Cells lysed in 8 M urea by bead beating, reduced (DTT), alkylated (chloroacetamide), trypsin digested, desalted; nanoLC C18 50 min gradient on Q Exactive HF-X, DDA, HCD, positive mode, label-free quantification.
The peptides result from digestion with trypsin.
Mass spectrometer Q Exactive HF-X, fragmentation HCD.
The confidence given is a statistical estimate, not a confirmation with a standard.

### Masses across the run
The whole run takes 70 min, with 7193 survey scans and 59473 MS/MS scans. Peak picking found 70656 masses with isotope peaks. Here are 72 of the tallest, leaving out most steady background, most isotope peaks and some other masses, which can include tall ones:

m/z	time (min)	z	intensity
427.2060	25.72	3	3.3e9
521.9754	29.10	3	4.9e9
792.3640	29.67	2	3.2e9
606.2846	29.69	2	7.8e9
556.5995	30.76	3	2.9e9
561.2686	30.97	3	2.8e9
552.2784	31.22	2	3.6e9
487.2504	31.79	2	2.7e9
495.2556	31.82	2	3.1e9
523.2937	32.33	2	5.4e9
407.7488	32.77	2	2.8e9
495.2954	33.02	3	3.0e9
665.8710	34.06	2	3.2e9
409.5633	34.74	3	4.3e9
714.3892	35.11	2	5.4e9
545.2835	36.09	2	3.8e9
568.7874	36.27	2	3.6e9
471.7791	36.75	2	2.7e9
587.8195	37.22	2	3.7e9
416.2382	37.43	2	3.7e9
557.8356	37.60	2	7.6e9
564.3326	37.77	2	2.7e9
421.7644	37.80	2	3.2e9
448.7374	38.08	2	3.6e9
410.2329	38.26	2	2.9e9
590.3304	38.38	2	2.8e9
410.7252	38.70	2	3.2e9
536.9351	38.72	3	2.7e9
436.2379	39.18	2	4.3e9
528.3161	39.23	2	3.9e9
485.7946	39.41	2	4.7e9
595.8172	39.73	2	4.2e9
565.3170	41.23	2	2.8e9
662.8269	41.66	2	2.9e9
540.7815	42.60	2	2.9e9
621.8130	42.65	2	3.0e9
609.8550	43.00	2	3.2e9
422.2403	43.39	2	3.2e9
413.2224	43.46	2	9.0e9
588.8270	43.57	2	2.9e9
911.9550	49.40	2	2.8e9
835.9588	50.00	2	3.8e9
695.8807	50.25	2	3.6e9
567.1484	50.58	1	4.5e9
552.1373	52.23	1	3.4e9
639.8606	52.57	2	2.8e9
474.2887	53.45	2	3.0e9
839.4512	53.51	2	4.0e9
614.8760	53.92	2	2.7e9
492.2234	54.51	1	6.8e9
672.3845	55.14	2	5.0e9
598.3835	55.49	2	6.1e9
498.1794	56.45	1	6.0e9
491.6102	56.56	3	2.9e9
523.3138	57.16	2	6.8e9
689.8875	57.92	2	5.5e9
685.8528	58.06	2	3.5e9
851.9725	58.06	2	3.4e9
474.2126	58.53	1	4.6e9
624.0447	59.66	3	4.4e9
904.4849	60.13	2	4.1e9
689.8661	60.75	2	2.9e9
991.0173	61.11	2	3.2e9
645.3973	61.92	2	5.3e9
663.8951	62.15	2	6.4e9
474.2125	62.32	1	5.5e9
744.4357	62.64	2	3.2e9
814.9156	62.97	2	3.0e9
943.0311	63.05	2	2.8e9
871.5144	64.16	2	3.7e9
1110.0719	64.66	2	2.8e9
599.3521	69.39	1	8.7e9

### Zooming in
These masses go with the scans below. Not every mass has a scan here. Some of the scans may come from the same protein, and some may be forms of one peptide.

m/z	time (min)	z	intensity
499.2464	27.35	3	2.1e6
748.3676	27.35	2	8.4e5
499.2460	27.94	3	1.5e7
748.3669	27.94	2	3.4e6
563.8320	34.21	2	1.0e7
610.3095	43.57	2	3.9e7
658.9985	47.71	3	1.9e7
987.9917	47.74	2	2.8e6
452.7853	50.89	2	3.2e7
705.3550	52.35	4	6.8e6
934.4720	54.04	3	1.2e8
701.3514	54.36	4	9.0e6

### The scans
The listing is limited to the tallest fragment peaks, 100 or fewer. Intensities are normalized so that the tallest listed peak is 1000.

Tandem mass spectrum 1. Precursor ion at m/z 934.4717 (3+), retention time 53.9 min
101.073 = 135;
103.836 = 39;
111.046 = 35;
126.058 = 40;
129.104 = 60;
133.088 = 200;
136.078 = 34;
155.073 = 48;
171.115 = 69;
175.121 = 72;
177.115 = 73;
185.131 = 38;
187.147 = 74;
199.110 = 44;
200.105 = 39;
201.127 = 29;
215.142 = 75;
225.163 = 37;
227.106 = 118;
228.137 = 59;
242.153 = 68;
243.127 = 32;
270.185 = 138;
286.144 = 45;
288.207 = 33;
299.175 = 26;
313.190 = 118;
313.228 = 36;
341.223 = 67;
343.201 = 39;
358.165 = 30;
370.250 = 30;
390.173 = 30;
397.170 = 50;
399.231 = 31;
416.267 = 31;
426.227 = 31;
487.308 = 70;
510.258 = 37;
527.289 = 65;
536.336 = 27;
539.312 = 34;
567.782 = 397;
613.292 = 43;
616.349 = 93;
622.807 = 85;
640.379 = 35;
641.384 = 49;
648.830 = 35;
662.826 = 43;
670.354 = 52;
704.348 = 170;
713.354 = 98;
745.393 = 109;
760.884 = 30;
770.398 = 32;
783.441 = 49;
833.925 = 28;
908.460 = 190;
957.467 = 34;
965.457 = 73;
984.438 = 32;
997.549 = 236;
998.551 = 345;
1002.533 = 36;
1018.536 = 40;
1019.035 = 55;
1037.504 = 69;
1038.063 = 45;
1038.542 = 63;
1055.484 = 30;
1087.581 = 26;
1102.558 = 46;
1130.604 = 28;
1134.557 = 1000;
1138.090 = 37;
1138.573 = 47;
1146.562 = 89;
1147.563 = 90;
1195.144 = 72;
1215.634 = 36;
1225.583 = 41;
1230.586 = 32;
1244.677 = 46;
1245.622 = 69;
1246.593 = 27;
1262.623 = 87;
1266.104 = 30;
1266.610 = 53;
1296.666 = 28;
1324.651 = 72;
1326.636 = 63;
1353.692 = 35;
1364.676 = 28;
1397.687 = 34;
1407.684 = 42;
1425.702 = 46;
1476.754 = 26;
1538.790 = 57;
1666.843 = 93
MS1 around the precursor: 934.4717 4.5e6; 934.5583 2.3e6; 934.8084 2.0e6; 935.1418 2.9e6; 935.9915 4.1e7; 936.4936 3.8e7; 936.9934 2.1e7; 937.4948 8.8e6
Top hit: LGVAGEWDHPYVTLQPEYEEAQIR isolated at M+1 - highly likely
Fragment matches: 1134.557 (y9), 567.782 (y9^2), 908.460 (y7), 704.348 (b13-18^2), 270.185 (b3), 101.073 (immonium Q), 227.106 (internal-PE), 313.190 (internal-AQI), 745.393 (y6), 713.354 (b13^2), 1666.843 (b15), 616.349 (y5), 1262.623 (y10), 622.807 (y10-18^2), 215.142 (internal-TL), 187.147 (internal-TL-28), 965.457 (b9), 175.121 (y1), 1324.651 (b12), 487.308 (y4), 171.115 (b2), 1037.504 (y8), 242.153 (internal-LQ), 341.223 (b4), 527.289 (b6), 228.137 (internal-GVA), 1538.790 (b14), 1266.610 (y21^2 isotope), 1425.702 (b13), 199.110 (internal-PE-28), 662.826 (b12^2), 613.292 (b11^2), 1407.684 (b13-18), 1225.583 (b11), 343.201 (internal-TLQ), 200.105 (internal-AQ), 313.228 (a4), 136.078 (immonium Y), 288.207 (y2), 1230.586 (y20^2), 416.267 (y3), 390.173 (internal-PEY), 760.884 (b14-18^2), 1266.104 (y21^2), 201.127 (internal-VT), 833.925 (b15^2), 1476.754 (y12)

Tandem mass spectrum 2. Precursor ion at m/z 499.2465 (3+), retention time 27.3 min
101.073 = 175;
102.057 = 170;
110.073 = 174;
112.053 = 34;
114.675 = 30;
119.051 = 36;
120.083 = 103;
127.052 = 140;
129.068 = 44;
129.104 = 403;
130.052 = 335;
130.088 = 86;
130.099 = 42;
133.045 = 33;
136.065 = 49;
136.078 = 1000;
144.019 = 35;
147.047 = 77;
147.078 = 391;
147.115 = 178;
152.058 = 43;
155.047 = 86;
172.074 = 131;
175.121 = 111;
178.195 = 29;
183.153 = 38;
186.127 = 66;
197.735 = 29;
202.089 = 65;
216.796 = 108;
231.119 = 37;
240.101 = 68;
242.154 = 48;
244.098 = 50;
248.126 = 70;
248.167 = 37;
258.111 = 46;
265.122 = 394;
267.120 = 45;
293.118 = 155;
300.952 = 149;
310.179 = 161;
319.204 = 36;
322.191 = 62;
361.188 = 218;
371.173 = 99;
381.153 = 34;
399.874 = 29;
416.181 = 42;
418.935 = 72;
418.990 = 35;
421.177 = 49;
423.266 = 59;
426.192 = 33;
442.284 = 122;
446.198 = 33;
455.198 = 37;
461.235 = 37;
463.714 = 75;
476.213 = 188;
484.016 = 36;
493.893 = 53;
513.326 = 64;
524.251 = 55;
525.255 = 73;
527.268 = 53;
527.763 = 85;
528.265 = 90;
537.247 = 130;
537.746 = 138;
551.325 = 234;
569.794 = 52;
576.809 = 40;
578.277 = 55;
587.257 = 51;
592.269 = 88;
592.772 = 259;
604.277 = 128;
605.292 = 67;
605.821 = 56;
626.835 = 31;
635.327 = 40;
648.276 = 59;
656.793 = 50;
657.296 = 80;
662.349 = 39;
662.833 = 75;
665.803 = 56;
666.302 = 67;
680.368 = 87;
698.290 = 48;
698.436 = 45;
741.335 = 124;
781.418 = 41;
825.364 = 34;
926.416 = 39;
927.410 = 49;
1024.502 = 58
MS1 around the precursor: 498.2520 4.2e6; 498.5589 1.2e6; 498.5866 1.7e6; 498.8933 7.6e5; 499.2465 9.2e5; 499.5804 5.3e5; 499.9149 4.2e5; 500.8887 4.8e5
Top hit: GNNGEDKTEGAIYK - almost certain
Fragment matches: 136.078 (immonium Y), 129.104 (y1-18), 147.078 (y2-17^2), 551.325 (y5), 147.115 (y1), 102.057 (immonium E), 310.179 (y2), 172.074 (b2), 680.368 (y6), 155.047 (b2-17), 130.088 (y1-17), 662.833 (y12^2), 240.101 (internal-EGA-18), 666.302 (b13-18^2), 423.266 (y3), 242.154 (internal-GAI), 258.111 (internal-EGA), 781.418 (y7)

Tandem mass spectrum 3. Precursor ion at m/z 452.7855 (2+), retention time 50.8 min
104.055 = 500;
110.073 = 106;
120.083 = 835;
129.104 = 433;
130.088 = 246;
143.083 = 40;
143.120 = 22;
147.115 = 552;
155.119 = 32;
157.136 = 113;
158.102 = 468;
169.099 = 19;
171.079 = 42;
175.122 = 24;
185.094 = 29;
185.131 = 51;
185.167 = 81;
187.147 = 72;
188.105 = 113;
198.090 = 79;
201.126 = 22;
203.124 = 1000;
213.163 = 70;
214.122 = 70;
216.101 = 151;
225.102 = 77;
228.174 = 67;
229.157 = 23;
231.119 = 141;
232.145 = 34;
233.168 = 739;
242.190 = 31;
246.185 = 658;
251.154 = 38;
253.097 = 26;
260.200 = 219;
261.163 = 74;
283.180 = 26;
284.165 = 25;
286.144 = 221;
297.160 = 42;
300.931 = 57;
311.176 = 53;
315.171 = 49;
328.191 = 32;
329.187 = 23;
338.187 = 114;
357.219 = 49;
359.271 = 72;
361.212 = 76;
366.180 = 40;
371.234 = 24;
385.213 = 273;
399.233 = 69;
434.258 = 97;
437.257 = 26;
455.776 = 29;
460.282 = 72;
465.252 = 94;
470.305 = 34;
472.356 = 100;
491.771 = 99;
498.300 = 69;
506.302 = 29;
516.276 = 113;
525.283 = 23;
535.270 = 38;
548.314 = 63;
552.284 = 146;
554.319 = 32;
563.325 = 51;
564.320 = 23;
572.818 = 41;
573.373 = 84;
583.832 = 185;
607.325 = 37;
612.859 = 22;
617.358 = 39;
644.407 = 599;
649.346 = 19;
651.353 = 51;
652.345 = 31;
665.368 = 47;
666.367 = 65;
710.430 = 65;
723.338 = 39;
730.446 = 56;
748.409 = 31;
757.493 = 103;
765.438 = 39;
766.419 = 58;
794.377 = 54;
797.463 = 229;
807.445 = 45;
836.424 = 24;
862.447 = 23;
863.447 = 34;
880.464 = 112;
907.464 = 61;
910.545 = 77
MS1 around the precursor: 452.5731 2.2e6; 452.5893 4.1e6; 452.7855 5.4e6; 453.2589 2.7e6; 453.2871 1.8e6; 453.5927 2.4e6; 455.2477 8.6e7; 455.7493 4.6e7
Top hit: FIGDIVIK - almost certain
Fragment matches: 120.083 (immonium F), 233.168 (a2), 644.407 (y6), 147.115 (y1), 129.104 (y1-18), 385.213 (internal-GDIV), 130.088 (y1-17), 286.144 (internal-IGD), 260.200 (y2), 757.493 (y7), 472.356 (y4), 261.163 (b2), 359.271 (y3), 328.191 (internal-DIV), 242.190 (y2-18)

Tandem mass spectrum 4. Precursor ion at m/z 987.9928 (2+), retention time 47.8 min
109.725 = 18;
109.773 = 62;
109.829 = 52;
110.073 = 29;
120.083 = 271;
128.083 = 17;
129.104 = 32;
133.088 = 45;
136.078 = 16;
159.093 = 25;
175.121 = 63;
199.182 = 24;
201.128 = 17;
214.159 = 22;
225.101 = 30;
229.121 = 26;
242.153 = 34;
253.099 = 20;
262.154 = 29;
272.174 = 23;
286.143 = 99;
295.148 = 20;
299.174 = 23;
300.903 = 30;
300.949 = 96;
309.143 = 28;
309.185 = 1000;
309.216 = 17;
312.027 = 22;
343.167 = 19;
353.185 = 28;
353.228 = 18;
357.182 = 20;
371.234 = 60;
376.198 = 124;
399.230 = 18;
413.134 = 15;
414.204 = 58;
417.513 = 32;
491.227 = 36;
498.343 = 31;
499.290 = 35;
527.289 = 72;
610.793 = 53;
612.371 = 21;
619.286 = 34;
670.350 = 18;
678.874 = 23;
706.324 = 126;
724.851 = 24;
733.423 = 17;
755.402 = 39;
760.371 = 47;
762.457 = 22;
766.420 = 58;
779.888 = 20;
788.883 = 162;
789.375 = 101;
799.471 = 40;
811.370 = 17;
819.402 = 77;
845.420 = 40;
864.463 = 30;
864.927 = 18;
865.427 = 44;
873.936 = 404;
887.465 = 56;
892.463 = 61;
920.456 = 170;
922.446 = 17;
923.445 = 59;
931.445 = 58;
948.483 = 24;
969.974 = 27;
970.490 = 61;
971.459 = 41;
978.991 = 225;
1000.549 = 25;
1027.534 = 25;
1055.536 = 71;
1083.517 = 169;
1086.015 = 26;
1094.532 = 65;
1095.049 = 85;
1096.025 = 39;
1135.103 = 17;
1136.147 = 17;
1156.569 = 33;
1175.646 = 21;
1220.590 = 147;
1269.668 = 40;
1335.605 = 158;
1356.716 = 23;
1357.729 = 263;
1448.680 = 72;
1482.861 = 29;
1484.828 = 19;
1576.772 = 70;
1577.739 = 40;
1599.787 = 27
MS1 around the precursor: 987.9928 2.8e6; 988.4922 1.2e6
Top hit: IDGIGALDHYTLSQDNSR - almost certain
Fragment matches: 873.936 (y16^2), 978.991 (precursor-18^2), 920.456 (y8), 1083.517 (y9), 788.883 (y14^2), 1335.605 (y11), 1220.590 (y10), 706.324 (y6), 376.198 (y3), 286.143 (b3), 819.402 (y7), 527.289 (b6), 1448.680 (y12), 1055.536 (b10), 175.121 (y1), 892.463 (b9), 371.234 (a4), 931.445 (y17^2), 610.793 (y10^2), 760.371 (y13^2), 865.427 (y16-17^2), 1269.668 (b12), 845.420 (y15^2), 755.402 (b8), 491.227 (y4), 499.290 (a6), 242.153 (internal-IGA), 619.286 (y5), 1156.569 (b11), 225.101 (internal-DH-28), 864.463 (a9), 110.073 (immonium H), 262.154 (y2), 1599.787 (b15), 229.121 (b2), 1027.534 (a10), 724.851 (y12^2), 299.174 (internal-GIGA), 253.099 (internal-DH), 357.182 (internal-GALD), 343.167 (internal-DGIG), 399.230 (b4), 864.927 (y16-18^2), 922.446 (y17-18^2), 201.128 (a2), 136.078 (immonium Y)

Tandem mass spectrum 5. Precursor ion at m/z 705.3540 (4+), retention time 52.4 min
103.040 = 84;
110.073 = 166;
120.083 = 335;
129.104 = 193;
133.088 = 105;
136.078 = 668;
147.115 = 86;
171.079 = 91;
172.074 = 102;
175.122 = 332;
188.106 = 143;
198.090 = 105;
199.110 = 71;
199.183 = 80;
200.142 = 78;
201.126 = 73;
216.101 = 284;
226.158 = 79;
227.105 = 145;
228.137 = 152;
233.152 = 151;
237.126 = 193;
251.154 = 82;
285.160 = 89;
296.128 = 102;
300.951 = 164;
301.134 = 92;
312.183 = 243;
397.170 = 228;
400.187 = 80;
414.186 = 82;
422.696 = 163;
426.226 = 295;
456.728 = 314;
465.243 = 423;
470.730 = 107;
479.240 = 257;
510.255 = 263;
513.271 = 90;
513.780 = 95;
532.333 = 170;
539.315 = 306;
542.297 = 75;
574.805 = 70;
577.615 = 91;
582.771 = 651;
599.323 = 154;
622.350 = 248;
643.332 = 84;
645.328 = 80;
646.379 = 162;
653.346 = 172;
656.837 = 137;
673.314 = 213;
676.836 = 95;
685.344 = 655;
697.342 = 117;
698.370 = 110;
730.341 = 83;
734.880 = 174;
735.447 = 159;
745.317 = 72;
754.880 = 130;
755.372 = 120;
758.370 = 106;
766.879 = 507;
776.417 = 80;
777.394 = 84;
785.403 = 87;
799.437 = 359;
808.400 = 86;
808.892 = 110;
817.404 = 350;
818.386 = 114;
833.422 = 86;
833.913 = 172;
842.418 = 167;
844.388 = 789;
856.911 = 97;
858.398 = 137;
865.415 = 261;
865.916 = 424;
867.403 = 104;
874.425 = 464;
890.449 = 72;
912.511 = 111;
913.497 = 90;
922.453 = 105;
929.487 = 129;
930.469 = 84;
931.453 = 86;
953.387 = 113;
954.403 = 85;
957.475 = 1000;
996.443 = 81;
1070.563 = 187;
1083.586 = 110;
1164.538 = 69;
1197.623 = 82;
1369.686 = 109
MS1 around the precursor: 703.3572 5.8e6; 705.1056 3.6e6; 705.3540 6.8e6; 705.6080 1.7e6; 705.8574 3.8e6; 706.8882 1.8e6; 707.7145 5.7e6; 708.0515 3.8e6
Top hit: VC(cam)HLYGNLLNTYGDNGNLLM(ox)LNHR isolated at M+1 - almost certain
Fragment matches: 957.475 (b8), 844.388 (b7), 136.078 (immonium Y), 685.344 (y12^2), 766.879 (y13^2), 874.425 (y15^2), 865.916 (y15-17^2), 799.437 (y6), 817.404 (y14^2), 175.122 (y1), 539.315 (y4), 426.226 (y3), 216.101 (internal-NT), 510.255 (b4), 865.415 (y15-18^2), 479.240 (b8^2), 622.350 (y5-64), 312.183 (y2), 397.170 (b3), 673.314 (b5), 1070.563 (b9), 734.880 (y13-64^2), 653.346 (y12-64^2), 110.073 (immonium H), 422.696 (b7^2), 599.323 (y10^2), 228.137 (internal-NL), 188.106 (internal-NT-28), 656.837 (y11^2), 912.511 (y7), 808.892 (y14-17^2), 1083.586 (y9), 1369.686 (y12), 470.730 (b8-17^2), 758.370 (y13-17^2), 922.453 (y16-17^2), 198.090 (internal-NT-18), 172.074 (internal-GN), 676.836 (y12-17^2), 513.780 (y8^2), 285.160 (internal-GNL), 785.403 (y14-64^2), 808.400 (y14-18^2), 643.332 (b11^2), 730.341 (b6), 414.186 (b7-17^2), 251.154 (internal-HL), 1197.623 (y10), 645.328 (a5), 200.142 (internal-NL-28), 542.297 (y9^2)

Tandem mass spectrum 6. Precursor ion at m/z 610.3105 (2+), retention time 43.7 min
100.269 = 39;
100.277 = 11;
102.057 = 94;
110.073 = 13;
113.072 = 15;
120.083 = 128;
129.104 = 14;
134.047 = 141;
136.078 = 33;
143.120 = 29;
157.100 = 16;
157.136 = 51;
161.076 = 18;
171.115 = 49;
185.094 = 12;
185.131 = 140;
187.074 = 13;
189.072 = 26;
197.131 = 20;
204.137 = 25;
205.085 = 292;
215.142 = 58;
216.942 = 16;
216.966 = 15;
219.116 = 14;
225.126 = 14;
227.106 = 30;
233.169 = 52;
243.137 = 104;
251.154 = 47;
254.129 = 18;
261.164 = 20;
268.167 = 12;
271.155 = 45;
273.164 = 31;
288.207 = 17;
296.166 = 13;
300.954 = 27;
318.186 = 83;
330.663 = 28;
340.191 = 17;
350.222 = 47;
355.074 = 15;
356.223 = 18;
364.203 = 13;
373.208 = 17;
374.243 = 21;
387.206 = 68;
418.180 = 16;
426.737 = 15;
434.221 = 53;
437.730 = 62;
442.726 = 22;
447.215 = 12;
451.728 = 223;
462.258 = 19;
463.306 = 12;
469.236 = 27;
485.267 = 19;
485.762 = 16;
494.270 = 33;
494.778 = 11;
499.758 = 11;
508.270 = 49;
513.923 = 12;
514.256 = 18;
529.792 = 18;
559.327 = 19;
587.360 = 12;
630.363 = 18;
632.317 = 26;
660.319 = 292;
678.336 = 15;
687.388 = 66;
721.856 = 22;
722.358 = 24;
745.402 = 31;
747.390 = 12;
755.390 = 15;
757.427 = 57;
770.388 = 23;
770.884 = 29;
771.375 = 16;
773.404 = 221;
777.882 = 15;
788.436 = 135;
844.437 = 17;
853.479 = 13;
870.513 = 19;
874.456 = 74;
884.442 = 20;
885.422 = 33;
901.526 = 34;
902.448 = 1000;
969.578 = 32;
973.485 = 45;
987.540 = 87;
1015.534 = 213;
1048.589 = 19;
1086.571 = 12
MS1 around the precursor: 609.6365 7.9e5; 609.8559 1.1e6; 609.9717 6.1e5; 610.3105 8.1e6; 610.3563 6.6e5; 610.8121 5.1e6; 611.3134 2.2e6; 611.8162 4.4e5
Top hit: NRYPEIELAD - almost certain
Fragment matches: 902.448 (b7), 205.085 (y2), 660.319 (b5), 451.728 (b7^2), 773.404 (b6), 1015.534 (b8), 134.047 (y1), 185.131 (internal-LA), 243.137 (internal-EI), 102.057 (immonium E), 987.540 (a8), 874.456 (a7), 387.206 (b6^2), 215.142 (internal-EI-28), 434.221 (b3), 157.136 (internal-LA-28), 508.270 (b8^2), 271.155 (b2), 885.422 (b7-17), 136.078 (immonium Y), 227.106 (internal-PE), 330.663 (b5^2), 469.236 (internal-PEIE), 442.726 (b7-18^2), 884.442 (b7-18), 485.267 (internal-EIEL), 356.223 (internal-IEL), 254.129 (b2-17), 340.191 (internal-PEI), 755.390 (b6-18), 225.126 (internal-EI-18), 187.074 (y2-18), 1086.571 (b9), 447.215 (y4), 499.758 (b8-17^2)
Apparently also in the isolation window: VAFITGAGQGIGK (2+), giving 171.115 (b2), 204.137 (y2), 318.186 (b3), 374.243 (y4), 559.327 (y6), 630.363 (y7), 687.388 (y8), 788.436 (y9), 901.526 (y10), 1048.589 (y11)

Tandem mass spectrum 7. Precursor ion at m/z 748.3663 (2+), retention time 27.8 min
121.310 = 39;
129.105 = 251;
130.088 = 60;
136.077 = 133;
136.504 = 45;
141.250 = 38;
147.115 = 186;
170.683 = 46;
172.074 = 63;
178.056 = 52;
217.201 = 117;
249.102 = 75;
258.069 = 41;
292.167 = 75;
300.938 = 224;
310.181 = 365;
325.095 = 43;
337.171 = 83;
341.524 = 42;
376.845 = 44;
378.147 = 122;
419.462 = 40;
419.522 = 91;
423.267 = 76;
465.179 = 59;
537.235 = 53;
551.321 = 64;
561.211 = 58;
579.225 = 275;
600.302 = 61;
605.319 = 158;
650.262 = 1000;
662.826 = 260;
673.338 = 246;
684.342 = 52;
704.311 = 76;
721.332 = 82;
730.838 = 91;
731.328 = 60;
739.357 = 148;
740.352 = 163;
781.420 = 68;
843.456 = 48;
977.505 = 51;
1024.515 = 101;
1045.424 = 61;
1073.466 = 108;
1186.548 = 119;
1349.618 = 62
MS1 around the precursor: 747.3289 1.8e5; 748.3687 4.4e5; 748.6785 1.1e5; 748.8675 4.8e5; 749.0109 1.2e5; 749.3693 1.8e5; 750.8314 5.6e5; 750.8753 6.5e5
Same neutral mass as scan 2, at another charge. Recurring here: scan 2's b2, y1, y2, y3, y5, y7 and y12^2.
Top hit: GNNGEDKTEGAIYK - almost certain
Fragment matches: 310.181 (y2), 662.826 (y12^2), 129.105 (y1-18), 147.115 (y1), 739.357 (precursor-18^2), 136.077 (immonium Y), 1186.548 (b12), 1073.466 (b11), 423.267 (y3), 292.167 (y2-18), 781.420 (y7), 551.321 (y5), 172.074 (b2), 1349.618 (b13), 130.088 (y1-17), 537.235 (b11^2)

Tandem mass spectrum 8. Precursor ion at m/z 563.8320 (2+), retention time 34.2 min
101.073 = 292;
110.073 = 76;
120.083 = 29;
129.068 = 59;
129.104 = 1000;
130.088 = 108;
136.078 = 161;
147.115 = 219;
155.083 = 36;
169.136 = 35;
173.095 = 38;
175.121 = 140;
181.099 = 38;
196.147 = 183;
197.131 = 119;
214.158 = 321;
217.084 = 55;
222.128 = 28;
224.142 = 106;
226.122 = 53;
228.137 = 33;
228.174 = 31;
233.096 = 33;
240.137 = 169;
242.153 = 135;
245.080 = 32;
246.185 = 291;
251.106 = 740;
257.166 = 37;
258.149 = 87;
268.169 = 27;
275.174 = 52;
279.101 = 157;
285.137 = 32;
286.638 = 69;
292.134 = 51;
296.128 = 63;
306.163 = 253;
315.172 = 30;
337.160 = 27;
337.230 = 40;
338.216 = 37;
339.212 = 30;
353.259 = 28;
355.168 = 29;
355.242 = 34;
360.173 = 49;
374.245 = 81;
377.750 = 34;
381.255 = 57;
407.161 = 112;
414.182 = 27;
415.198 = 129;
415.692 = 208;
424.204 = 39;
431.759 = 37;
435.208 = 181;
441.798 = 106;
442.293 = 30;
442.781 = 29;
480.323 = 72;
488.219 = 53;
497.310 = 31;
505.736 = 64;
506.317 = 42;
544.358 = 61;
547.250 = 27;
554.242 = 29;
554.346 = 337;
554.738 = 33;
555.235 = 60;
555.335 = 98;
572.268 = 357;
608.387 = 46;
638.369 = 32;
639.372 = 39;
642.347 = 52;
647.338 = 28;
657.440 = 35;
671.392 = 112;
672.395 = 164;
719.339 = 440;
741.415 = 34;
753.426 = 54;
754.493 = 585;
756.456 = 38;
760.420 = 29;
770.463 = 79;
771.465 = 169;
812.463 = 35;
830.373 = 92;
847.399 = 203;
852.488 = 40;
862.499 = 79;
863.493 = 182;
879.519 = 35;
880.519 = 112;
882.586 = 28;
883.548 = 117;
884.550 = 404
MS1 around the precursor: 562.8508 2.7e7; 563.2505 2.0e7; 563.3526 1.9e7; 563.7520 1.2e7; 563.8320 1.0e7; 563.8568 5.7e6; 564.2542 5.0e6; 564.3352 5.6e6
Top hit: DEKPLGIVQK - highly likely
Fragment matches: 129.104 (y1-18), 754.493 (y7), 101.073 (immonium Q), 147.115 (y1), 130.088 (y1-17), 441.798 (y8^2), 258.149 (y2-17), 374.245 (y3), 544.358 (y5), 217.084 (a2), 753.426 (b7), 275.174 (y2), 506.317 (y9^2), 852.488 (b8), 257.166 (y2-18), 657.440 (y6), 377.750 (y7^2), 245.080 (b2), 497.310 (y9-18^2), 355.168 (b3-18), 882.586 (y8)
Apparently also in the isolation window: DYQFHEMR (2+), giving 175.121 (y1), 279.101 (b2), 306.163 (y2), 407.161 (b3), 435.208 (y3), 572.268 (y4), 719.339 (y5), 847.399 (y6)

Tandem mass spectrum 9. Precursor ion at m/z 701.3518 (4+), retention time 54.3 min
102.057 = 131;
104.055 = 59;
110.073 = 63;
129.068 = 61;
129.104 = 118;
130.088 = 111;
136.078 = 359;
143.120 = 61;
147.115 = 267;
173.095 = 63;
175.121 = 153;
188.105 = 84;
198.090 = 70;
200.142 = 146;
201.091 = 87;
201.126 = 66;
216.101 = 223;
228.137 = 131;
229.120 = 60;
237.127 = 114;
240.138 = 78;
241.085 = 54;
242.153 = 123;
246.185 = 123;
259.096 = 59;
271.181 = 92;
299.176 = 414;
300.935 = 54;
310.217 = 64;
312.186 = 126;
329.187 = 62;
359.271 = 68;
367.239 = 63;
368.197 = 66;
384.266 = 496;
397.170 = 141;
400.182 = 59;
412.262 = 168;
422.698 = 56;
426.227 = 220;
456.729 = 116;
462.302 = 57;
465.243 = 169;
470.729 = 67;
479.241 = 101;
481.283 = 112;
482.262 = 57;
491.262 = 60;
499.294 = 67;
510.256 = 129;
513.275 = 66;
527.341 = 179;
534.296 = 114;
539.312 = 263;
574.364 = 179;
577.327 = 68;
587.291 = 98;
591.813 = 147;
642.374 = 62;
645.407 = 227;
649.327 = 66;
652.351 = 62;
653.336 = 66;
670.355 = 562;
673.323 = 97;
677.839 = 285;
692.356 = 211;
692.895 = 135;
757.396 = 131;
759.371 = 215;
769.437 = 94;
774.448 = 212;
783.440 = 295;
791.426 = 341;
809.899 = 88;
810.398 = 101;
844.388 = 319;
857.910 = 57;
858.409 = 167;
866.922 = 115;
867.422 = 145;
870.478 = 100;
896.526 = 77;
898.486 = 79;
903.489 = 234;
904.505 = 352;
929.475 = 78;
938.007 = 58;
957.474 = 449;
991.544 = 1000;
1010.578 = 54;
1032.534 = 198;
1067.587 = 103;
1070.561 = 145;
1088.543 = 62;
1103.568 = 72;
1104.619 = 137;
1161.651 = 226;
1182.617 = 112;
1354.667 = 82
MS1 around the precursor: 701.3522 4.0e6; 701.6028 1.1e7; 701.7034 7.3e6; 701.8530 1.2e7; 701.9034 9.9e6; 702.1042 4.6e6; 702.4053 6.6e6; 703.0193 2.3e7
Top hit: VC(cam)HLYGNLLNTYGDN(deam)GNLLMLNHR - almost certain
Fragment matches: 670.355 (y5), 957.474 (b8), 136.078 (immonium Y), 844.388 (b7), 783.440 (y6), 677.839 (y12^2), 539.312 (y4), 426.227 (y3), 759.371 (y13^2), 858.409 (y15-17^2), 175.121 (y1), 591.813 (y10^2), 867.422 (y15^2 isotope), 1070.561 (b9), 397.170 (b3), 510.256 (b4), 312.186 (y2), 866.922 (y15^2), 534.296 (y9^2), 1182.617 (y10), 1067.587 (y9), 810.398 (y14^2 isotope), 479.241 (b8^2), 673.323 (b5), 809.899 (y14^2), 1354.667 (y12), 929.475 (a8), 896.526 (y7), 470.729 (b8-17^2), 649.327 (y11^2), 110.073 (immonium H), 329.187 (internal-LNT), 104.055 (immonium M), 482.262 (a4), 857.910 (y15-18^2), 422.698 (b7^2), 1010.578 (y8)

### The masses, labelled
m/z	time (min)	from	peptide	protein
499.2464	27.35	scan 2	GNNGEDKTEGAIYK	a variant or close relative of gatD
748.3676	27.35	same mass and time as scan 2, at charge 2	GNNGEDKTEGAIYK	a variant or close relative of gatD
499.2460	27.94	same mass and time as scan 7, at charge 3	GNNGEDKTEGAIYK	a variant or close relative of gatD
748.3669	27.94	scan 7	GNNGEDKTEGAIYK	a variant or close relative of gatD
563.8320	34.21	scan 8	DEKPLGIVQK	gatD
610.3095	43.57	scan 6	NRYPEIELAD	gatD
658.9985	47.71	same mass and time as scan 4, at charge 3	IDGIGALDHYTLSQDNSR	gatD
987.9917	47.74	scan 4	IDGIGALDHYTLSQDNSR	gatD
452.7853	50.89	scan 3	FIGDIVIK	gatD
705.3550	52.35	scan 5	VC(cam)HLYGNLLNTYGDNGNLLM(ox)LNHR isolated at M+1	gatD
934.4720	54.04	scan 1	LGVAGEWDHPYVTLQPEYEEAQIR isolated at M+1	ileS
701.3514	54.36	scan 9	VC(cam)HLYGNLLNTYGDN(deam)GNLLMLNHR	gatD

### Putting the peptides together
- Scans 2, 3, 4, 5, 6, 7, 8 and 9: 6 peptides of Lipid II isoglutaminyl synthase (glutamine-hydrolyzing) subunit GatD (gatD, A0A2R7ZYH1) or of its close relatives.